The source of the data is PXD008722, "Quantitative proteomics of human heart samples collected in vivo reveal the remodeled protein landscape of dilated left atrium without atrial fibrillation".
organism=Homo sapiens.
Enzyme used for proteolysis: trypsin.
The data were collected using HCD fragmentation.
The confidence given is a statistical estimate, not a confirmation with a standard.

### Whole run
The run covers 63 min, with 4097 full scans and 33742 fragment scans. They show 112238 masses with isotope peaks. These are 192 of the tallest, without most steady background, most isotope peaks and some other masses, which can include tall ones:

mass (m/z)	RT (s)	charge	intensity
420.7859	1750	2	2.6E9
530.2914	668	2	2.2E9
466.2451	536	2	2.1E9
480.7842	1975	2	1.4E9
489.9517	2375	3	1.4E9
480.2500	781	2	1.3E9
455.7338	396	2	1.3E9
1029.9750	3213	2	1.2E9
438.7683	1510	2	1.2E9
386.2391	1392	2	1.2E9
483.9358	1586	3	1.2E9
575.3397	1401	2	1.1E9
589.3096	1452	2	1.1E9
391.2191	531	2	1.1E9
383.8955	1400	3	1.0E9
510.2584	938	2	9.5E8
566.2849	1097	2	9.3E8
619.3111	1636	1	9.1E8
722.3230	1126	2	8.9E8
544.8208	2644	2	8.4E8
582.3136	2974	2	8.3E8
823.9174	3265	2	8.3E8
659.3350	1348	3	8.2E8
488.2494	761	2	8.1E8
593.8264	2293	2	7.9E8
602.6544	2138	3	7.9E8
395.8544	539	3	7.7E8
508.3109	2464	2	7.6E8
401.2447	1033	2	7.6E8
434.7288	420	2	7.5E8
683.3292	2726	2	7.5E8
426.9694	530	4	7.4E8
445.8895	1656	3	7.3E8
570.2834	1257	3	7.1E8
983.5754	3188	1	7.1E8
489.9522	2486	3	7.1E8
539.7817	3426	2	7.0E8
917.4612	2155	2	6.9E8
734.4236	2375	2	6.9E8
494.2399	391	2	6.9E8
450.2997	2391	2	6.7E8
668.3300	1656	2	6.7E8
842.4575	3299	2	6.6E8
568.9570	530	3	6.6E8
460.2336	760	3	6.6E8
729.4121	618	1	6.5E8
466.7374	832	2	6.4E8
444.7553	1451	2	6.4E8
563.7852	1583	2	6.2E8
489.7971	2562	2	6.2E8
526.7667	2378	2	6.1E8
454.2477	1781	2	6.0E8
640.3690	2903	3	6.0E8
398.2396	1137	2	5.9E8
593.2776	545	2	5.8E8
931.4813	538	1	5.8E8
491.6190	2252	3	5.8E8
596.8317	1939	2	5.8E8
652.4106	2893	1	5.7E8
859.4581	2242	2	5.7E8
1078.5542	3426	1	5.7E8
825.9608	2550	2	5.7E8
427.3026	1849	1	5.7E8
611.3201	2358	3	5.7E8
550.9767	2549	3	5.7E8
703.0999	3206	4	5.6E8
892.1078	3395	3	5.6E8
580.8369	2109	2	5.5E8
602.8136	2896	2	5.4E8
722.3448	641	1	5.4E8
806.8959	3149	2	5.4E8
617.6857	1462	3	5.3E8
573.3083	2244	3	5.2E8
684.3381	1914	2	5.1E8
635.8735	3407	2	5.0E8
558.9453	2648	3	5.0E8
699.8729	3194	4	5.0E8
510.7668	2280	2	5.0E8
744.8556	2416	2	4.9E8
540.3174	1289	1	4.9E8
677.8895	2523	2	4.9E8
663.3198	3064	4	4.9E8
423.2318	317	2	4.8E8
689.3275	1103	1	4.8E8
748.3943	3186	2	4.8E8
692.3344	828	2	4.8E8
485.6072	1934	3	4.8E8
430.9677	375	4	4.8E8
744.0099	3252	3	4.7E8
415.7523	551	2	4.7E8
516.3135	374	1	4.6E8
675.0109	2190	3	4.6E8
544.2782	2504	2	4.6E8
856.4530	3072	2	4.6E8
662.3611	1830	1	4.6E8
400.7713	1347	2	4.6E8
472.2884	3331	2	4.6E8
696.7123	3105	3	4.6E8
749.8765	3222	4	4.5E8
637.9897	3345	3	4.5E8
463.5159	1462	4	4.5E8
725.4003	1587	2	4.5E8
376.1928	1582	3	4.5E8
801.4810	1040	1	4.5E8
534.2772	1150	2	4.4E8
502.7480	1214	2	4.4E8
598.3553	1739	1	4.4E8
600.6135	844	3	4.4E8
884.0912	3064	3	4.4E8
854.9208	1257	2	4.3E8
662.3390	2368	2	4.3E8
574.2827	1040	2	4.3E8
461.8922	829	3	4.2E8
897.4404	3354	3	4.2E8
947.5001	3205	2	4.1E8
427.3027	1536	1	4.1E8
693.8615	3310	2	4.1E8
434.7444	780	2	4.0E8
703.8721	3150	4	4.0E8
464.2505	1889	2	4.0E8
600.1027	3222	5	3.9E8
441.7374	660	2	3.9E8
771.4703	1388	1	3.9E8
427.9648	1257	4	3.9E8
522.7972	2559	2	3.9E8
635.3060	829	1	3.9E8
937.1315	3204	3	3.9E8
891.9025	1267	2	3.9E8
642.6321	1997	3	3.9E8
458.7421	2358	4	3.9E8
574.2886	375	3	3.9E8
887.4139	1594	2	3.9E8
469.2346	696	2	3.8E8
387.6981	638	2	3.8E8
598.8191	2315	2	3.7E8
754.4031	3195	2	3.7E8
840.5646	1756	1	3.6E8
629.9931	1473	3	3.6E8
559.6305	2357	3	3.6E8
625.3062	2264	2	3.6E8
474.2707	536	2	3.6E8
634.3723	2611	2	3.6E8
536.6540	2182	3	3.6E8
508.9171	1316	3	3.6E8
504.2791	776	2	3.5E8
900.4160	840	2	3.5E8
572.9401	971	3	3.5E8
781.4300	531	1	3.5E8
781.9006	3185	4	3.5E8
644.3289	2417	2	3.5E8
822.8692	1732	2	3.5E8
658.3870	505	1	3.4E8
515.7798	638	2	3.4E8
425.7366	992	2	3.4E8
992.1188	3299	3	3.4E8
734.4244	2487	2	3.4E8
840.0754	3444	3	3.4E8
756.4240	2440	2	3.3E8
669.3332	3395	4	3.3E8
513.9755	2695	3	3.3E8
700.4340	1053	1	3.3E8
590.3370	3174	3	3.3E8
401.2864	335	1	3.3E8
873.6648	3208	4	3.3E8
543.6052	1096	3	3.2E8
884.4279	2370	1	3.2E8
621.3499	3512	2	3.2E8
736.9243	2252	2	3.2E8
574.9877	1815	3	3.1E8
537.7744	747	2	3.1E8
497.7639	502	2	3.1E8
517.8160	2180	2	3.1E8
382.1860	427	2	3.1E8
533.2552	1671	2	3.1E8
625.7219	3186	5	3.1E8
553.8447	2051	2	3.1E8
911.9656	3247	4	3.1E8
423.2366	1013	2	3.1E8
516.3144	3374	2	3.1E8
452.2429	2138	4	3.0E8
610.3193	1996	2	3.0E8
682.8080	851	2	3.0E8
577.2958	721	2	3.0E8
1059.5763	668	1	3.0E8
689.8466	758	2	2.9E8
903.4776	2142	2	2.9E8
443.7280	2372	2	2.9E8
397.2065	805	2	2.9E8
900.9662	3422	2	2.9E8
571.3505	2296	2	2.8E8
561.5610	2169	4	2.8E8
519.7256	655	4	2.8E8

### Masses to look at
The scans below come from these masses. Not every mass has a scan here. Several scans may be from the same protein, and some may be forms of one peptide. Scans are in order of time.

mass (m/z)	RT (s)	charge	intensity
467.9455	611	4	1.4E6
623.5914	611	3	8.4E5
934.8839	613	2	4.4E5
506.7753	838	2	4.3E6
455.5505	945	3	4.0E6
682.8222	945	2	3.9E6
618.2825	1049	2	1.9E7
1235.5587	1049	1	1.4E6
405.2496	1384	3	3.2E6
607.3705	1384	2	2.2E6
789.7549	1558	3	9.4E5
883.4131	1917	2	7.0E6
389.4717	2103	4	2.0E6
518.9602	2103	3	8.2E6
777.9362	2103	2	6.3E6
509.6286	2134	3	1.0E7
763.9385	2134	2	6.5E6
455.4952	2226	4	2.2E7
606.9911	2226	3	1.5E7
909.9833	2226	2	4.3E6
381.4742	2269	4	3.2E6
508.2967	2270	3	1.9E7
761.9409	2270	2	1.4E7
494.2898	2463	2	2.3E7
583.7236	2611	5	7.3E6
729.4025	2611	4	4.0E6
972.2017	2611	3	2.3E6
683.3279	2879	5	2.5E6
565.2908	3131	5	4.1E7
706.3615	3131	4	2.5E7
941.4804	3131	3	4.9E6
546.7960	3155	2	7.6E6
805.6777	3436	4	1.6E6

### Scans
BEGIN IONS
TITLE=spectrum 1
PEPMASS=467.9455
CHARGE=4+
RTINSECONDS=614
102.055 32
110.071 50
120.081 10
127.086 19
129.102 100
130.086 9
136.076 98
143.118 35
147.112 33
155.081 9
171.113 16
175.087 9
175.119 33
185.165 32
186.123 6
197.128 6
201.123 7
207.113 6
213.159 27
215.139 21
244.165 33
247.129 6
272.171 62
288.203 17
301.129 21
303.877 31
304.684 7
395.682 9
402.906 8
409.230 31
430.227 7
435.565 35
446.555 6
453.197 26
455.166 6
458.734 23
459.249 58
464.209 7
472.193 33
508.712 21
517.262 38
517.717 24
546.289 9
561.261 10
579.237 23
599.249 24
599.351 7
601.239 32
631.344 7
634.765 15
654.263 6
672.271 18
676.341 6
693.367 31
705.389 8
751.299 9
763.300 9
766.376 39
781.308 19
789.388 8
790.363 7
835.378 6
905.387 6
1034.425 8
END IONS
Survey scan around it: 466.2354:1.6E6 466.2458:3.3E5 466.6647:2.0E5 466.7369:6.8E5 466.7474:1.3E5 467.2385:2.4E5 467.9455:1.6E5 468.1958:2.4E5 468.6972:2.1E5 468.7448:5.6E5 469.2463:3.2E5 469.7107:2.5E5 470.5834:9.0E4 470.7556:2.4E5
Fragment annotation:
175.119 → y1+ +R
272.171 → y2+ +P
409.230 → y3+ +H
546.289 → y4+ +H
790.363 → y6+ +DE
395.682 → y6++
905.387 → y7+ +D
453.197 → y7++
1034.425 → y8+ +E
517.717 → y8++
599.249 → y9++ +Y
634.765 → y10++ +A
301.129 → b2+ +HY
472.193 → b4+ +NG
601.239 → b5+ +E
672.271 → b6+ +A
508.712 → y8-H2O++
455.166 → b4-NH3+
654.263 → b6-H2O+
102.055 → Imm-E
110.071 → Imm-H
136.076 → Imm-Y
Call: HYNGEAYEDDEHHPR
Conf.: very high
From: DnaJ homolog subfamily A member 1 (DNAJA1, P31689)

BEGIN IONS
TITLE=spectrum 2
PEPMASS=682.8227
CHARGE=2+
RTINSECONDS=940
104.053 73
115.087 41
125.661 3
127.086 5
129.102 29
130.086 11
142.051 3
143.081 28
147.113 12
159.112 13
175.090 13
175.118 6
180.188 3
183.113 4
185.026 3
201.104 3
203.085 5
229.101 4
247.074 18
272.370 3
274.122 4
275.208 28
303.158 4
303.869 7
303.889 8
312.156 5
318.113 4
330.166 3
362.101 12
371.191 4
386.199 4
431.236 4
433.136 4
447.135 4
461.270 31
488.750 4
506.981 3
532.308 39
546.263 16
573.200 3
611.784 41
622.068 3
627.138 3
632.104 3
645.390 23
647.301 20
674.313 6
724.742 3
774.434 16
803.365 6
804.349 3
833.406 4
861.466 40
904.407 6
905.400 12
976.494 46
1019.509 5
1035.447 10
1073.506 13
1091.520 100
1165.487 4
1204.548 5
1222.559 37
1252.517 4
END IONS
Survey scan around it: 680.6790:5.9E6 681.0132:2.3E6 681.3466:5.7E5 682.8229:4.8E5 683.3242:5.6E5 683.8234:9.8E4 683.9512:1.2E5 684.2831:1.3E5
Fragment annotation:
147.113 → y1+ +K
275.208 → y2+ +K
461.270 → y4+ +GE
532.308 → y5+ +A
645.390 → y6+ +I
774.434 → y7+ +E
861.466 → y8+ +S
431.236 → y8++
976.494 → y9+ +N[+0.9840]
488.750 → y9++
1091.520 → y10+ +D
546.263 → y10++
1222.559 → y11+ +M
611.784 → y11++
647.301 → y12++ +A
143.081 → b2+ +AA
274.122 → b3+ +M
129.102 → y1-H2O+
130.086 → y1-NH3+
1073.506 → y10-H2O+
1204.548 → y11-H2O+
573.200 → b6-H2O+
115.087 → a2+
674.313 → precursor-NH3++
175.090 → internal-AM-CO
203.085 → internal-AM
247.074 → internal-MD
312.156 → internal-SEI-H2O
318.113 → internal-AMD
330.166 → internal-SEI
362.101 → internal-MDN[+0.9840]
371.191 → internal-EIAG
386.199 → internal-AGEK
433.136 → internal-AMDN[+0.9840]
447.135 → internal-DN[+0.9840]SE
104.053 → Imm-M
Call: AAMDN[+0.9840]SEIAGEKK
Conf.: very high
From: MICOS complex subunit MIC60 (IMMT, Q16891)

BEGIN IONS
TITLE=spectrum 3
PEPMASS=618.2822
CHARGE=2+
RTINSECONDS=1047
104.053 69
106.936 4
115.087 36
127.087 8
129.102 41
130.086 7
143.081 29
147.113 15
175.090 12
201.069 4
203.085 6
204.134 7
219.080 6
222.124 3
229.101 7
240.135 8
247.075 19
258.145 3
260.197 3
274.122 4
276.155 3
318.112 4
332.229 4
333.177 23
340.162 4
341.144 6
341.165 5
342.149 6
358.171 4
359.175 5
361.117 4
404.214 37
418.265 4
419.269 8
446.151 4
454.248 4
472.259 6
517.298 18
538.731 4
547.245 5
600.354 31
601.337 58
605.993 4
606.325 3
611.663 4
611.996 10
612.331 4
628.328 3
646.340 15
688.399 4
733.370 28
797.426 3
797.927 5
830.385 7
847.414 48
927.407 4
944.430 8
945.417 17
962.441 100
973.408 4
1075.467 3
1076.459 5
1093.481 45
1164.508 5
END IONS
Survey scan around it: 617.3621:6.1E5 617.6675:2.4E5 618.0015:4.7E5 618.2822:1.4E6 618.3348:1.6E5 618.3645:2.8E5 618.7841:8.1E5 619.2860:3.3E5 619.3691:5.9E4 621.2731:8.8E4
Compared with scan 2, the neutral mass is about 129.08 Da lighter. Recurring here: scan 2's b2+, b3+ and y1+. Shifted by that mass, divided by the ion's charge: that scan's y9+ to 847.414 (y8+ here), y10+ to 962.441 (y9+ here), y11+ to 1093.481 (y10+ here), y11++ to 547.245 (y10++ here).
Fragment annotation:
147.113 → y1+ +K
276.155 → y2+ +E
333.177 → y3+ +G
404.214 → y4+ +A
517.298 → y5+ +I
646.340 → y6+ +E
733.370 → y7+ +S
847.414 → y8+ +N
962.441 → y9+ +D
1093.481 → y10+ +M
547.245 → y10++
143.081 → b2+ +AA
274.122 → b3+ +M
129.102 → y1-H2O+
130.086 → y1-NH3+
258.145 → y2-H2O+
628.328 → y6-H2O+
830.385 → y8-NH3+
944.430 → y9-H2O+
945.417 → y9-NH3+
1075.467 → y10-H2O+
1076.459 → y10-NH3+
538.731 → y10-NH3++
115.087 → a2+
175.090 → internal-AM-CO
203.085 → internal-AM
219.080 → internal-MD-CO
247.075 → internal-MD
318.112 → internal-AMD
361.117 → internal-MDN
446.151 → internal-DNSE
104.053 → Imm-M
Call: AAMDNSEIAGEK
Conf.: very high
From: MICOS complex subunit MIC60 (IMMT, Q16891)

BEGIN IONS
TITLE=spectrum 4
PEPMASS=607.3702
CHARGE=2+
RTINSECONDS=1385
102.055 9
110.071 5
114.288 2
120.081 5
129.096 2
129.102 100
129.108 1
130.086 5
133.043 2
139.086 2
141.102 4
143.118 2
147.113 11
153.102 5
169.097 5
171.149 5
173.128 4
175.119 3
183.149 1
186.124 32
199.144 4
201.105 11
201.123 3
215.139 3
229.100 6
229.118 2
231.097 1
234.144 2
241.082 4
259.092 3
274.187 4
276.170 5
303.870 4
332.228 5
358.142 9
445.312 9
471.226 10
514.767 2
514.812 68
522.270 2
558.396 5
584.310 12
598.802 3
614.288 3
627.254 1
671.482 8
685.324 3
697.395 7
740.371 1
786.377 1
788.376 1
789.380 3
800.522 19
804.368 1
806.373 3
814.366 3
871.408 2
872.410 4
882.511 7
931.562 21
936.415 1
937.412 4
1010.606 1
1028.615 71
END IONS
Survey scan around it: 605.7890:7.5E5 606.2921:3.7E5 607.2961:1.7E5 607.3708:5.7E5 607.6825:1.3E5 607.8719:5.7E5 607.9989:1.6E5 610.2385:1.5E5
Fragment annotation:
147.113 → y1+ +K
332.228 → y3+ +GK
445.312 → y4+ +I
558.396 → y5+ +I
671.482 → y6+ +L
800.522 → y7+ +E
931.562 → y8+ +M
1028.615 → y9+ +P
514.812 → y9++
186.124 → b2+ +GK
882.511 → b8+
129.102 → y1-H2O+
130.086 → y1-NH3+
1010.606 → y9-H2O+
169.097 → b2-NH3+
201.105 → internal-PM-CO
229.100 → internal-PM
358.142 → internal-PME
471.226 → internal-PMEL
584.310 → internal-PMELI
697.395 → internal-PMELII
102.055 → Imm-E
Call: GKPMELIIGKK
Conf.: very high
From: AH receptor-interacting protein (AIP, O00170)

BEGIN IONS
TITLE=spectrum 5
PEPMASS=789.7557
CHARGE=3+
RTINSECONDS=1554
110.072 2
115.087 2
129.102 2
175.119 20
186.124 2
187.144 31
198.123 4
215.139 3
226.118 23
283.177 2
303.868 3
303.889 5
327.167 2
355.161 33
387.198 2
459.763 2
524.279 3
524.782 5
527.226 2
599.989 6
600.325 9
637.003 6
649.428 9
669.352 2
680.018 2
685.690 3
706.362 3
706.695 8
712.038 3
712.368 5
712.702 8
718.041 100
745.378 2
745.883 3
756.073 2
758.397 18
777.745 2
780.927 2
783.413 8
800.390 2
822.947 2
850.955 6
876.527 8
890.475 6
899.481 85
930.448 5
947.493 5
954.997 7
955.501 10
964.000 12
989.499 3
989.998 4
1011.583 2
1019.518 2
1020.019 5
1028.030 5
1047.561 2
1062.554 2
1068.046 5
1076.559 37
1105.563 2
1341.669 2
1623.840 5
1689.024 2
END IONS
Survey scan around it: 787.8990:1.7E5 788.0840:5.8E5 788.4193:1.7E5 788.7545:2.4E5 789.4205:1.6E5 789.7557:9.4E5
Fragment annotation:
175.119 → y1+ +R
387.198 → y3+ +PD
706.362 → y5+ +RY
459.763 → y7++ +VL
1047.561 → y8+ +E
524.279 → y8++
758.397 → y12++
850.955 → y14++ +GK
899.481 → y15++ +P
964.000 → y16++ +E
1028.030 → y17++ +Q
685.690 → y17+++
718.041 → y18+++ +P
215.139 → b2+ +TL
1076.559 → b10+
890.475 → y15-H2O++
954.997 → y16-H2O++
1019.518 → y17-NH3++
1068.046 → y18-NH3++
187.144 → a2+
783.413 → precursor-H2O+++
186.124 → internal-GK
198.123 → internal-PQ-CO
226.118 → internal-PQ
283.177 → internal-PGK
355.161 → internal-PQE
524.782 → y8++ M+1
955.501 → y16-H2O++ M+1
1020.019 → y17-NH3++ M+1
Call: TLPQEPGKPQKDEVLRYPDR selected as M+1
Conf.: very high
From: Microtubule-associated protein 1A (MAP1A, P78559)

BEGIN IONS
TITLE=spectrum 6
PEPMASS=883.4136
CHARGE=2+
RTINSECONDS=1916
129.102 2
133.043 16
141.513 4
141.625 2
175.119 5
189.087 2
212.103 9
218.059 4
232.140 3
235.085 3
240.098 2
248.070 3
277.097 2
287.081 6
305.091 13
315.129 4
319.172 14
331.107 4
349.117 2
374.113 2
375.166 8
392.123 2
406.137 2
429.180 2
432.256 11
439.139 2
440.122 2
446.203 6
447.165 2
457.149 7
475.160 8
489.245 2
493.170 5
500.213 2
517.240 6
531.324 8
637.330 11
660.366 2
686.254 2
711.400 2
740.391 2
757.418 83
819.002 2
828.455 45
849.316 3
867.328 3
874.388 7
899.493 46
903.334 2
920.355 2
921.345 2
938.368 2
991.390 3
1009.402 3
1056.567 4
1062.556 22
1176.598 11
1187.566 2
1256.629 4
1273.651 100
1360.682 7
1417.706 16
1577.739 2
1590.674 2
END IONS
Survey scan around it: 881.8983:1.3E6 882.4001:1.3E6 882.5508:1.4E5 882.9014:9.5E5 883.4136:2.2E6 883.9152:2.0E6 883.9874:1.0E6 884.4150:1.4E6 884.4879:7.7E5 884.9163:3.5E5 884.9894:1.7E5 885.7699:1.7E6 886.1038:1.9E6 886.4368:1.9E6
Fragment annotation:
175.119 → y1+ +R
232.140 → y2+ +G
319.172 → y3+ +S
432.256 → y4+ +I
531.324 → y5+ +V
660.366 → y6+ +E
757.418 → y7+ +P
828.455 → y8+ +A
899.493 → y9+ +A
1062.556 → y10+ +Y
1176.598 → y11+ +N
1273.651 → y12+ +P
637.330 → y12++
1360.682 → y13+ +S
1417.706 → y14+ +G
1577.739 → y15+ +C[+57.0215]
189.087 → b2+ +TS
349.117 → b3+ +C[+57.0215]
406.137 → b4+ +G
493.170 → b5+ +S
867.328 → b8+ +PNY
938.368 → b9+ +A
1009.402 → b10+ +A
740.391 → y7-NH3+
1256.629 → y12-NH3+
331.107 → b3-H2O+
475.160 → b5-H2O+
686.254 → b7-H2O+
849.316 → b8-H2O+
920.355 → b9-H2O+
921.345 → b9-NH3+
991.390 → b10-H2O+
212.103 → internal-PN
218.059 → internal-C[+57.0215]G
248.070 → internal-SC[+57.0215]
287.081 → internal-SC[+57.0215]G-H2O
305.091 → internal-SC[+57.0215]G
375.166 → internal-PNY
392.123 → internal-SC[+57.0215]GS
446.203 → internal-PNYA
517.240 → internal-PNYAA
133.043 → Imm-C(cam)
Call: TSC[+57.0215]GSPNYAAPEVISGR
Conf.: very high
From: 5'-AMP-activated protein kinase catalytic subunit alpha-2 (PRKAA2, P54646) (or a close relative)

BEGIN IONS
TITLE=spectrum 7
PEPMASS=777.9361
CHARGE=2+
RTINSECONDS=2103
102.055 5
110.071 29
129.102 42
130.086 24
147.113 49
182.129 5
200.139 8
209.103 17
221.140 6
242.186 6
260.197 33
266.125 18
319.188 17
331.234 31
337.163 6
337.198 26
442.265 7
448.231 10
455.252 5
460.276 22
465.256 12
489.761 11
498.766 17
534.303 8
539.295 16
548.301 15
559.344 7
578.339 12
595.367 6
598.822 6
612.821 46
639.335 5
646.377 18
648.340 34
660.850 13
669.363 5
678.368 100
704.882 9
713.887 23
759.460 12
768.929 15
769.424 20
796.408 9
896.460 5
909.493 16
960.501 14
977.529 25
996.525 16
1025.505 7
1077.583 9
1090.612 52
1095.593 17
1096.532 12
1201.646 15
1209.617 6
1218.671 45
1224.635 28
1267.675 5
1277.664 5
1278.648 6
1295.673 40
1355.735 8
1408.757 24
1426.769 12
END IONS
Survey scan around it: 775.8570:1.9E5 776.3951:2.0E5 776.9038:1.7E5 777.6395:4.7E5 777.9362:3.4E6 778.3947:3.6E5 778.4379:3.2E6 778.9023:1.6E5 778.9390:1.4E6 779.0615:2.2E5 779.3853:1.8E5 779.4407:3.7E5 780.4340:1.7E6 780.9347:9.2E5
Fragment annotation:
147.113 → y1+ +K
260.197 → y2+ +L
331.234 → y3+ +A
460.276 → y4+ +E
559.344 → y5+ +V
646.377 → y6+ +S
759.460 → y7+ +L
977.529 → y8+ +W[+31.9898]
1090.612 → y9+ +L
1218.671 → y10+ +Q
1355.735 → y11+ +H
678.368 → y11++
1426.769 → y12+ +A
713.887 → y12++
200.139 → b2+ +KA
337.198 → b3+ +H
465.256 → b4+ +Q
578.339 → b5+ +L
796.408 → b6+ +W[+31.9898]
909.493 → b7+ +L
455.252 → b7++
996.525 → b8+ +S
498.766 → b8++
1095.593 → b9+ +V
548.301 → b9++
1224.635 → b10+ +E
612.821 → b10++
1295.673 → b11+ +A
648.340 → b11++
1408.757 → b12+ +L
704.882 → b12++
129.102 → y1-H2O+
130.086 → y1-NH3+
242.186 → y2-H2O+
442.265 → y4-H2O+
960.501 → y8-NH3+
1201.646 → y10-NH3+
669.363 → y11-H2O++
182.129 → b2-H2O+
319.188 → b3-H2O+
448.231 → b4-NH3+
489.761 → b8-H2O++
1077.583 → b9-H2O+
539.295 → b9-H2O++
1277.664 → b11-H2O+
1278.648 → b11-NH3+
639.335 → b11-H2O++
1267.675 → a11+
768.929 → precursor-H2O++
769.424 → precursor-NH3++
209.103 → internal-AH
266.125 → internal-HQ
337.163 → internal-AHQ
102.055 → Imm-E
110.071 → Imm-H
Call: KAHQLW[+31.9898]LSVEALK
Conf.: high
From: MICOS complex subunit MIC60 (IMMT, Q16891)

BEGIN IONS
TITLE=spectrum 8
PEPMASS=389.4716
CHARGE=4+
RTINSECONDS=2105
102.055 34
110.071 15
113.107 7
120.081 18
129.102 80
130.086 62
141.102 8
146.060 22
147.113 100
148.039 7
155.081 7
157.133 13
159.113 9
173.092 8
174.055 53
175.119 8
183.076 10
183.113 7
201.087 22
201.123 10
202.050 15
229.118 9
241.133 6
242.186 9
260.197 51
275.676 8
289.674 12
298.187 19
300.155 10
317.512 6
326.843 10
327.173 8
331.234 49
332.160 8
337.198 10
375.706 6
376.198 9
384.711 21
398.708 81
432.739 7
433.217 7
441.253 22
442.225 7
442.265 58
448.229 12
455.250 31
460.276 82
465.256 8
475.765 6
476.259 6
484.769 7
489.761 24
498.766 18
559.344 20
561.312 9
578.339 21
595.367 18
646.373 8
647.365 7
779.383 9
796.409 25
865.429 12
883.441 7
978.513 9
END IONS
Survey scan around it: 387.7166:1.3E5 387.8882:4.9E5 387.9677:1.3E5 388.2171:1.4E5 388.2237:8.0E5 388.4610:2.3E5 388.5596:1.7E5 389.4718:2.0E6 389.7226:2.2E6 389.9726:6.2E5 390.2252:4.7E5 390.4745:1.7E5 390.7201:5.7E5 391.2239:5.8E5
Same neutral mass as scan 7, at another charge and at about the same time. Shared peaks include scan 7's b7++, b8++, y1+, y2+, y3+, y4+, y5+ and y6+.
Fragment annotation:
147.113 → y1+ +K
260.197 → y2+ +L
331.234 → y3+ +A
460.276 → y4+ +E
559.344 → y5+ +V
646.373 → y6+ +S
476.259 → y12+++
337.198 → b3+ +KAH
465.256 → b4+ +Q
578.339 → b5+ +L
289.674 → b5++
796.409 → b6+ +W[+31.9898]
398.708 → b6++
455.250 → b7++ +L
498.766 → b8++ +S
129.102 → y1-H2O+
130.086 → y1-NH3+
242.186 → y2-H2O+
442.265 → y4-H2O+
183.113 → b2-NH3+
448.229 → b4-NH3+
561.312 → b5-NH3+
779.383 → b6-NH3+
978.513 → b8-H2O+
489.761 → b8-H2O++
173.092 → internal-EA-CO
183.076 → internal-EA-H2O
201.087 → internal-EA
201.123 → internal-LS
229.118 → internal-VE
300.155 → internal-VEA
332.160 → internal-LW[+31.9898]
102.055 → Imm-E
110.071 → Imm-H
Call: KAHQLW[+31.9898]LSVEALK
Conf.: high
From: MICOS complex subunit MIC60 (IMMT, Q16891)

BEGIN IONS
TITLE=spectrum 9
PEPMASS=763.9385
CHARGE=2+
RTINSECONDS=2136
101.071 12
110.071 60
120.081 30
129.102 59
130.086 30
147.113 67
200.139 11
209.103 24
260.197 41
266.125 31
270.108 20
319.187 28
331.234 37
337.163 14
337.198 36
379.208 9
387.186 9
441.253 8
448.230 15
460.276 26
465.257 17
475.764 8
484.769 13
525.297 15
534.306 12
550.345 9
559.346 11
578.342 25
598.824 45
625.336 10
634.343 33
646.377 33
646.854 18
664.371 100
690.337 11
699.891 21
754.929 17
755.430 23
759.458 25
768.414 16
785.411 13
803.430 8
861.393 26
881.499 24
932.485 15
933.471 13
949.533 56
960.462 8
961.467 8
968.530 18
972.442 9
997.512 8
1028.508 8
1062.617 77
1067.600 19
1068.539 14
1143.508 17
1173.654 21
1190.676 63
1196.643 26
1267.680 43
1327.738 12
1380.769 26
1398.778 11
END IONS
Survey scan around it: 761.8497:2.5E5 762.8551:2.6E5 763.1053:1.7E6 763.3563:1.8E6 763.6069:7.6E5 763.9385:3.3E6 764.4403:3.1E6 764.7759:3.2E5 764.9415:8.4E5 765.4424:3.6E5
Relative to scan 8, this peptide measures about 27.99 Da lighter. Recurring here: scan 8's b4+, b5+, y1+, y2+, y3+, y4+, y5+ and y6+. Shifted by that mass, divided by the ion's charge: scan 8's b6+ to 768.414, b7++ to 441.253, b8++ to 484.769.
Fragment annotation:
147.113 → y1+ +K
260.197 → y2+ +L
331.234 → y3+ +A
460.276 → y4+ +E
559.346 → y5+ +V
646.377 → y6+ +S
759.458 → y7+ +L
949.533 → y8+ +W[+3.9949]
1062.617 → y9+ +L
1190.676 → y10+ +Q
1327.738 → y11+ +H
664.371 → y11++
1398.778 → y12+ +A
699.891 → y12++
200.139 → b2+ +KA
337.198 → b3+ +H
465.257 → b4+ +Q
578.342 → b5+ +L
768.414 → b6+ +W[+3.9949]
881.499 → b7+ +L
441.253 → b7++
968.530 → b8+ +S
484.769 → b8++
1067.600 → b9+ +V
534.306 → b9++
1196.643 → b10+ +E
598.824 → b10++
1267.680 → b11+ +A
634.343 → b11++
1380.769 → b12+ +L
129.102 → y1-H2O+
130.086 → y1-NH3+
1173.654 → y10-NH3+
319.187 → b3-H2O+
448.230 → b4-NH3+
475.764 → b8-H2O++
525.297 → b9-H2O++
625.336 → b11-H2O++
550.345 → a5+
754.929 → precursor-H2O++
755.430 → precursor-NH3++
209.103 → internal-AH
266.125 → internal-HQ
337.163 → internal-AHQ
379.208 → internal-HQL
387.186 → internal-SVEA
101.071 → Imm-Q
110.071 → Imm-H
Call: KAHQLW[+3.9949]LSVEALK
Conf.: high
From: MICOS complex subunit MIC60 (IMMT, Q16891)

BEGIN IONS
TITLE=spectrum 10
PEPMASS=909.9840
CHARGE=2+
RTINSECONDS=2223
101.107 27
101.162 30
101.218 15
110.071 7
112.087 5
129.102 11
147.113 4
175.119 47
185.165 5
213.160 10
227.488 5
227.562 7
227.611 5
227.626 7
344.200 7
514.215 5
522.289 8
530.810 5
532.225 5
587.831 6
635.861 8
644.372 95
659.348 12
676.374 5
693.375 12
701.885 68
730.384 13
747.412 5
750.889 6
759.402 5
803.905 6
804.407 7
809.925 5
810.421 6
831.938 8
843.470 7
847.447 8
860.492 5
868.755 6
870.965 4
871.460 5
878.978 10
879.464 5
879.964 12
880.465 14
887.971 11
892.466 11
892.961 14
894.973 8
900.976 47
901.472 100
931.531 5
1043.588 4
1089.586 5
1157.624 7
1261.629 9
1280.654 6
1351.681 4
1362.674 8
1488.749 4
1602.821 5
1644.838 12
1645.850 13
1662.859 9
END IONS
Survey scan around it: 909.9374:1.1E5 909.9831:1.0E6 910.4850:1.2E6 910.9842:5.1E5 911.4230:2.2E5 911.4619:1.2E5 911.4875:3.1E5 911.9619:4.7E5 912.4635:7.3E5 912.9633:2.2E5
Fragment annotation:
175.119 → y1+ +R
676.374 → y5+
747.412 → y6+ +A
860.492 → y7+ +I
530.810 → y9++ +SL
587.831 → y10++ +N
644.372 → y11++ +L
701.885 → y12++ +D
759.402 → y13++ +D
809.925 → y14++ +T
532.225 → b5+
1280.654 → b12+
1351.681 → b13+ +A
1488.749 → b14+ +H
1644.838 → b15+ +R
522.289 → y4-NH3+
659.348 → y5-NH3+
730.384 → y6-NH3+
843.470 → y7-NH3+
1043.588 → y9-NH3+
1157.624 → y10-NH3+
635.861 → y11-NH3++
693.375 → y12-NH3++
750.889 → y13-NH3++
514.215 → b5-H2O+
900.976 → precursor-H2O++
901.472 → precursor-NH3++
110.071 → Imm-H
112.087 → Imm-R-NH3
810.421 → y14++ M+1
1645.850 → b15+ M+1
Call: LSTDDLNSLIAHAHRR
Conf.: very high
From: MICOS complex subunit MIC60 (IMMT, Q16891)

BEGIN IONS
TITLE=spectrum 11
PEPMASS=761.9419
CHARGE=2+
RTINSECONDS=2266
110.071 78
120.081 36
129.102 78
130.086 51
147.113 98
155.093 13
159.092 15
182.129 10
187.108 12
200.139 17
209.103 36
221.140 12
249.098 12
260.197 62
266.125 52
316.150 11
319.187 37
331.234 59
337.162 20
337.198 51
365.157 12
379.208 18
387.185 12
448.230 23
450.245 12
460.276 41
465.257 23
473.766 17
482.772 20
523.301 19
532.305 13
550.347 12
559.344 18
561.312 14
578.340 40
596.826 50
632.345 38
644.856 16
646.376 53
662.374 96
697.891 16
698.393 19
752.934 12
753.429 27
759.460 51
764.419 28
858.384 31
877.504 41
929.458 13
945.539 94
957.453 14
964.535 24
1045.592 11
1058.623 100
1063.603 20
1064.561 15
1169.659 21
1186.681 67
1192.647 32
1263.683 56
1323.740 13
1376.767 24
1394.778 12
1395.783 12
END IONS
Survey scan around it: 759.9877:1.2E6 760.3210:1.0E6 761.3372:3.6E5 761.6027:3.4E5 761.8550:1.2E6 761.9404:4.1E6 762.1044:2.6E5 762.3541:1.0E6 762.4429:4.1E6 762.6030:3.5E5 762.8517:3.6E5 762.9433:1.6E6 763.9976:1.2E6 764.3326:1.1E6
Relative to scan 9, this peptide measures about 3.99 Da lighter. The peaks in common include scan 9's b5+, y1+, y2+, y3+, y4+, y5+, y6+ and y7+. Shifted by that mass, divided by the ion's charge: that scan's b6+ to 764.419, b7+ to 877.504, b8+ to 964.535, b8++ to 482.772, b9+ to 1063.603.
Fragment annotation:
147.113 → y1+ +K
260.197 → y2+ +L
331.234 → y3+ +A
460.276 → y4+ +E
559.344 → y5+ +V
646.376 → y6+ +S
759.460 → y7+ +L
945.539 → y8+ +W
1058.623 → y9+ +L
1186.681 → y10+ +Q
1323.740 → y11+ +H
662.374 → y11++
1394.778 → y12+ +A
697.891 → y12++
200.139 → b2+ +KA
337.198 → b3+ +H
465.257 → b4+ +Q
578.340 → b5+ +L
764.419 → b6+ +W
877.504 → b7+ +L
964.535 → b8+ +S
482.772 → b8++
1063.603 → b9+ +V
532.305 → b9++
1192.647 → b10+ +E
596.826 → b10++
1263.683 → b11+ +A
632.345 → b11++
1376.767 → b12+ +L
129.102 → y1-H2O+
130.086 → y1-NH3+
1169.659 → y10-NH3+
182.129 → b2-H2O+
319.187 → b3-H2O+
448.230 → b4-NH3+
561.312 → b5-NH3+
473.766 → b8-H2O++
1045.592 → b9-H2O+
523.301 → b9-H2O++
550.347 → a5+
752.934 → precursor-H2O++
753.429 → precursor-NH3++
187.108 → internal-SV
209.103 → internal-AH
266.125 → internal-HQ
316.150 → internal-SVE
337.162 → internal-AHQ
379.208 → internal-HQL
387.185 → internal-SVEA
450.245 → internal-AHQL
110.071 → Imm-H
159.092 → Imm-W
698.393 → y12++ M+1
1395.783 → y12+ M+1
Call: KAHQLWLSVEALK
Conf.: very high
From: MICOS complex subunit MIC60 (IMMT, Q16891)

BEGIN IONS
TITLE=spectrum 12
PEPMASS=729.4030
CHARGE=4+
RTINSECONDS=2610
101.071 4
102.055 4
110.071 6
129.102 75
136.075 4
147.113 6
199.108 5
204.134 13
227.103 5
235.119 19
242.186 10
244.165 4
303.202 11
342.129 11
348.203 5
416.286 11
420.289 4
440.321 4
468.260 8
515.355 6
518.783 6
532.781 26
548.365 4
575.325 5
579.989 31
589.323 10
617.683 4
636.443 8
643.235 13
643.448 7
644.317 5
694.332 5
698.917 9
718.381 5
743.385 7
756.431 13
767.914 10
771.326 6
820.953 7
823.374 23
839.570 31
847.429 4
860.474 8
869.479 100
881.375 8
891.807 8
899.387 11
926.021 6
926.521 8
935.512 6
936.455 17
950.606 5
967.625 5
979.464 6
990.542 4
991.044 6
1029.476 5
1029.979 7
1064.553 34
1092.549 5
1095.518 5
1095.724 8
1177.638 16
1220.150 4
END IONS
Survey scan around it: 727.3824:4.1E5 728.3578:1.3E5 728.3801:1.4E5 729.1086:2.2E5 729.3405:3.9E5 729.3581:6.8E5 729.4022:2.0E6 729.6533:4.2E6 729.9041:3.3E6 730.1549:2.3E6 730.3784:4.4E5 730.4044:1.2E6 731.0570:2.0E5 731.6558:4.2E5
Fragment annotation:
147.113 → y1+ +K
204.134 → y2+ +G
303.202 → y3+ +V
416.286 → y4+ +L
515.355 → y5+ +V
643.448 → y6+ +K
839.570 → y8+ +PV
420.289 → y8++
967.625 → y9+ +Q
1095.724 → y10+ +K
548.365 → y10++
698.917 → y12++ +WD
756.431 → y13++ +D
820.953 → y14++ +E
869.479 → y15++ +P
579.989 → y15+++
926.021 → y16++ +L
617.683 → y16+++
990.542 → y17++ +E
1220.150 → y21++
891.807 → y23+++ +PH
242.186 → b2+ +IK
935.512 → b8+
468.260 → b8++
1064.553 → b9+ +E
532.781 → b9++
1177.638 → b10+ +L
589.323 → b10++
129.102 → y1-H2O+
950.606 → y9-NH3+
860.474 → y15-H2O++
199.108 → internal-PE-CO
227.103 → internal-PE
235.119 → internal-PH
342.129 → internal-PED
348.203 → internal-PHL
440.321 → internal-VKVL
636.443 → internal-PVKVLV
643.235 → internal-PEDWD
694.332 → internal-PHLMSQ
771.326 → internal-PEDWDK
101.071 → Imm-Q
102.055 → Imm-E
110.071 → Imm-H
926.521 → y16++ M+1
991.044 → y17++ M+1
Call: IKPHLMSQELPEDWDKQPVKVLVGK
Conf.: very high
From: Protein disulfide-isomerase (P4HB, P07237)

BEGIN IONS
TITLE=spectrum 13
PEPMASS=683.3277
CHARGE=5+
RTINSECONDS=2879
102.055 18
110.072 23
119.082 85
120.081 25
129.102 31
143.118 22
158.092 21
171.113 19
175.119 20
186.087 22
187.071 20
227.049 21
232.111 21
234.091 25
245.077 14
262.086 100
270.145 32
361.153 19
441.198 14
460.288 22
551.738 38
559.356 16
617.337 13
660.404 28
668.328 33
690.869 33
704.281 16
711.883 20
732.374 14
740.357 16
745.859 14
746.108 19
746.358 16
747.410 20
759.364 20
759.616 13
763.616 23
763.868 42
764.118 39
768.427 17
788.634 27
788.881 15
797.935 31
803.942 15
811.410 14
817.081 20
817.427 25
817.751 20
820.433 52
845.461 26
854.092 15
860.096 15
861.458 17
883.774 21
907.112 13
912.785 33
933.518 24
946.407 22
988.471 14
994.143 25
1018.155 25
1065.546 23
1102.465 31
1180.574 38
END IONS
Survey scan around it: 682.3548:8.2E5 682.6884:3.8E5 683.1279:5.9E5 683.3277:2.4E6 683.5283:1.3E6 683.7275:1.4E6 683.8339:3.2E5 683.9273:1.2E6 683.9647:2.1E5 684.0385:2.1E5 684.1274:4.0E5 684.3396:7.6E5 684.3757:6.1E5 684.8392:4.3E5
Fragment annotation: none
Call: none found

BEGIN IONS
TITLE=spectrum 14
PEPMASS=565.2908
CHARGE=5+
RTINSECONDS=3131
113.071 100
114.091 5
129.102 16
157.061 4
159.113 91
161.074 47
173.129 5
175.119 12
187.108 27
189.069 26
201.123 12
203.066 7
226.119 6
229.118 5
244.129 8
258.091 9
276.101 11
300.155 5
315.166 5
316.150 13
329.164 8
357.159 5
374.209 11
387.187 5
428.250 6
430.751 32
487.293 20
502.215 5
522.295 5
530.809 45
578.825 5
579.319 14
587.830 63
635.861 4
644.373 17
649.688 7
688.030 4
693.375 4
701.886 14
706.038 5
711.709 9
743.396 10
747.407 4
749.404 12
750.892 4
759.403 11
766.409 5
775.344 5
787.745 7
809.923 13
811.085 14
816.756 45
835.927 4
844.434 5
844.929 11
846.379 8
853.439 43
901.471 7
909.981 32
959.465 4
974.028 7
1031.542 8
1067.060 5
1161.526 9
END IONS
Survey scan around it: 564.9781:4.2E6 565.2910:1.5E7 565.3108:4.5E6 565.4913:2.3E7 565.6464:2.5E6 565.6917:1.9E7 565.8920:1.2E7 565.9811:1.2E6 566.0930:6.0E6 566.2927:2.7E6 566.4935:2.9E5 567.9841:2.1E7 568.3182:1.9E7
Compared with scan 10, the neutral mass is about 1003.46 Da heavier. Recurring here: scan 10's y1+, y6+, y9++, y10++, y11++, y12++, y13++ and y14++.
Fragment annotation:
175.119 → y1+ +R
747.407 → y6+
374.209 → y6++
430.751 → y7++ +I
487.293 → y8++ +L
530.809 → y9++ +S
587.830 → y10++ +N
644.373 → y11++ +L
701.886 → y12++ +D
759.403 → y13++ +D
809.923 → y14++ +T
853.439 → y15++ +S
909.981 → y16++ +L
974.028 → y17++ +K
649.688 → y17+++
1031.542 → y18++ +D
688.030 → y18+++
1067.060 → y19++ +A
711.709 → y19+++
749.404 → y20+++ +L
787.745 → y21+++ +D
816.756 → y22+++ +S
189.069 → b2+ +GM
276.101 → b3+ +S
578.825 → y10-H2O++
579.319 → y10-NH3++
635.861 → y11-NH3++
693.375 → y12-NH3++
750.892 → y13-NH3++
844.434 → y15-H2O++
844.929 → y15-NH3++
901.471 → y16-NH3++
258.091 → b3-H2O+
357.159 → b4-H2O+
161.074 → a2+
159.113 → internal-SV-CO
173.129 → internal-LS-CO
187.108 → internal-SV
201.123 → internal-LS
203.066 → internal-SD
229.118 → internal-DL
244.129 → internal-DK
300.155 → internal-DLA
315.166 → internal-ADK
316.150 → internal-SDL
387.187 → internal-SDLA
428.250 → internal-LADK
Call: GMSVSDLADKLSTDDLNSLIAHAHRR
Conf.: very high
From: MICOS complex subunit MIC60 (IMMT, Q16891)

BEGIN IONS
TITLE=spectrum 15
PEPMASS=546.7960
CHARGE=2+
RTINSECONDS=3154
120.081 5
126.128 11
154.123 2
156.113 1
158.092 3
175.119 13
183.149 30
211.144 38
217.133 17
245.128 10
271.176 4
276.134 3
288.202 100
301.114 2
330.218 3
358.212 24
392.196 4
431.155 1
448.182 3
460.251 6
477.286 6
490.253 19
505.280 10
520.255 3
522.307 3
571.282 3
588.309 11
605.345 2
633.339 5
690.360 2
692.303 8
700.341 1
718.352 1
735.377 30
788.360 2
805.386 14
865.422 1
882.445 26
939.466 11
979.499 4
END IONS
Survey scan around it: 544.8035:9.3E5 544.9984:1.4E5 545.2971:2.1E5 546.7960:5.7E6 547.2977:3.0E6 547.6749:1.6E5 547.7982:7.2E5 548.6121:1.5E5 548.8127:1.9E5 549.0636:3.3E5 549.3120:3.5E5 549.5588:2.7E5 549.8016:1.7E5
Fragment annotation:
175.119 → y1+ +R
735.377 → y6+
882.445 → y7+ +F
979.499 → y8+ +P
490.253 → y8++
211.144 → b2+ +LP
358.212 → b3+ +F
690.360 → b6+ +QGF
158.092 → y1-NH3+
718.352 → y6-NH3+
865.422 → y7-NH3+
183.149 → a2+
330.218 → a3+
217.133 → internal-PF-CO
245.128 → internal-PF
276.134 → internal-FQ
120.081 → Imm-F
Call: LPFQGFIDR
Conf.: low
Alternative assignments: LPFQGFDIR - very low
From: Unconventional myosin-XV (MYO15A, Q9UKN7), if the peptide is right

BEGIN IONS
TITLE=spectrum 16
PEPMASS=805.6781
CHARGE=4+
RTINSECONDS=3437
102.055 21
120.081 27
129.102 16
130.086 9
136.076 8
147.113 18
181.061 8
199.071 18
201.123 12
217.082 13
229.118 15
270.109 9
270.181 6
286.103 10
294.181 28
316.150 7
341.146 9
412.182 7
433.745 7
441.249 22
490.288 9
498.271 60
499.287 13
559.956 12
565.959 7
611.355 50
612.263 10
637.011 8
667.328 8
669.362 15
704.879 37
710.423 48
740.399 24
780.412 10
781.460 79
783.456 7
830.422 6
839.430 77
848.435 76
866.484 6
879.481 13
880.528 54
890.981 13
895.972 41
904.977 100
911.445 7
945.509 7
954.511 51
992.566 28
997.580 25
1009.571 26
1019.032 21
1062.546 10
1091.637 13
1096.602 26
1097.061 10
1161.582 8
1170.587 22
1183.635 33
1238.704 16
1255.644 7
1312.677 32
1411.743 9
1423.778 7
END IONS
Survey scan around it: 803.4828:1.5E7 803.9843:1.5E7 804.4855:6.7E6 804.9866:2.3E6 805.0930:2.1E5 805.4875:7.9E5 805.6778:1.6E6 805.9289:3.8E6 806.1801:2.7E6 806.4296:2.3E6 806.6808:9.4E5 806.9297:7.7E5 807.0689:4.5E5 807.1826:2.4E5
Fragment annotation:
147.113 → y1+ +K
294.181 → y2+ +F
441.249 → y3+ +F
498.271 → y4+ +G
710.423 → y6+ +VI
781.460 → y7+ +A
880.528 → y8+ +V
1009.571 → y9+ +E
1096.602 → y10+ +S
1183.635 → y11+ +S
1312.677 → y12+ +E
1411.743 → y13+ +V
997.580 → b10+
669.362 → b14++
704.879 → b15++ +A
740.399 → b16++ +A
848.435 → b18++ +ES
565.959 → b18+++
904.977 → b19++ +L
954.511 → b20++ +V
1019.032 → b21++ +E
1062.546 → b22++ +S
1170.587 → b24++ +SE
1255.644 → b26++ +VA
129.102 → y1-H2O+
130.086 → y1-NH3+
866.484 → b9-H2O+
433.745 → b9-H2O++
490.288 → b10-H2O++
839.430 → b18-H2O++
895.972 → b19-H2O++
945.509 → b20-H2O++
1097.061 → b23-H2O++
1161.582 → b24-H2O++
199.071 → internal-ES-H2O
201.123 → internal-SL
217.082 → internal-ES
229.118 → internal-VE
270.109 → internal-PDG
270.181 → internal-VAV
316.150 → internal-VES
341.146 → internal-PDGA
412.182 → internal-PDGAA
102.055 → Imm-E
120.081 → Imm-F
Call: KRTGPAATTLPDGAAAESLVESSEVAVIGFFK
Conf.: very high
From: Protein disulfide-isomerase (P4HB, P07237)

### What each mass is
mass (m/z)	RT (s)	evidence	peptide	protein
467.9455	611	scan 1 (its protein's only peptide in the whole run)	HYNGEAYEDDEHHPR	DNAJA1 (rests on one peptide)
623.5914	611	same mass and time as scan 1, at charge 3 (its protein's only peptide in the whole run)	HYNGEAYEDDEHHPR	DNAJA1 (rests on one peptide)
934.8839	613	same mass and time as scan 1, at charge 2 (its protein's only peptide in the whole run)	HYNGEAYEDDEHHPR	DNAJA1 (rests on one peptide)
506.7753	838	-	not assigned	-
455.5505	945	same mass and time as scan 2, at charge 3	AAMDN[+0.9840]SEIAGEKK	IMMT
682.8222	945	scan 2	AAMDN[+0.9840]SEIAGEKK	IMMT
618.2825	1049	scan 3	AAMDNSEIAGEK	IMMT
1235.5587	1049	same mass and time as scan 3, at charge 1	AAMDNSEIAGEK	IMMT
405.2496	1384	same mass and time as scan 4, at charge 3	GKPMELIIGKK	AIP
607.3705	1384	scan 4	GKPMELIIGKK	AIP
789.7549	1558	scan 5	TLPQEPGKPQKDEVLRYPDR selected as M+1	MAP1A
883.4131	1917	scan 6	TSC[+57.0215]GSPNYAAPEVISGR	PRKAA2 (or a close relative)
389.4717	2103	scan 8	KAHQLW[+31.9898]LSVEALK	IMMT
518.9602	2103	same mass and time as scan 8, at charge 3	KAHQLW[+31.9898]LSVEALK	IMMT
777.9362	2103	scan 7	KAHQLW[+31.9898]LSVEALK	IMMT
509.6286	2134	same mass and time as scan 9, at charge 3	KAHQLW[+3.9949]LSVEALK	IMMT
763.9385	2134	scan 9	KAHQLW[+3.9949]LSVEALK	IMMT
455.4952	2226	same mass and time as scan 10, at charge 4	LSTDDLNSLIAHAHRR	IMMT
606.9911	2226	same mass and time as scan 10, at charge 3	LSTDDLNSLIAHAHRR	IMMT
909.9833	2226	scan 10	LSTDDLNSLIAHAHRR	IMMT
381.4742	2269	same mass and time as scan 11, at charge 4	KAHQLWLSVEALK	IMMT
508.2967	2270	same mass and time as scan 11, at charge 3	KAHQLWLSVEALK	IMMT
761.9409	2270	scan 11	KAHQLWLSVEALK	IMMT
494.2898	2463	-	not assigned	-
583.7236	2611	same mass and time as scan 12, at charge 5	IKPHLMSQELPEDWDKQPVKVLVGK	P4HB
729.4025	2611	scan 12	IKPHLMSQELPEDWDKQPVKVLVGK	P4HB
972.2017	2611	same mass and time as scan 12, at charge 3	IKPHLMSQELPEDWDKQPVKVLVGK	P4HB
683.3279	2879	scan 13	not assigned	-
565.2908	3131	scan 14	GMSVSDLADKLSTDDLNSLIAHAHRR	IMMT
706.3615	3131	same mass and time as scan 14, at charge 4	GMSVSDLADKLSTDDLNSLIAHAHRR	IMMT
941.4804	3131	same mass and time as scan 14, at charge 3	GMSVSDLADKLSTDDLNSLIAHAHRR	IMMT
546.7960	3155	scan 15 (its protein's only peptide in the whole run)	LPFQGFIDR (uncertain)	MYO15A, if the peptide is right (rests on one peptide)
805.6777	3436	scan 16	KRTGPAATTLPDGAAAESLVESSEVAVIGFFK	P4HB

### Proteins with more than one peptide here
- Scans 2, 3, 7, 8, 9, 10, 11 and 14: 5 peptides of MICOS complex subunit MIC60 (IMMT, Q16891). These scans cover residues 258-270, 386-411 and 565-577 of its 758 residues.
- Scans 12 and 16: 2 peptides of Protein disulfide-isomerase (P4HB, P07237). These scans cover residues 131-162 and 351-375 of its 508 residues.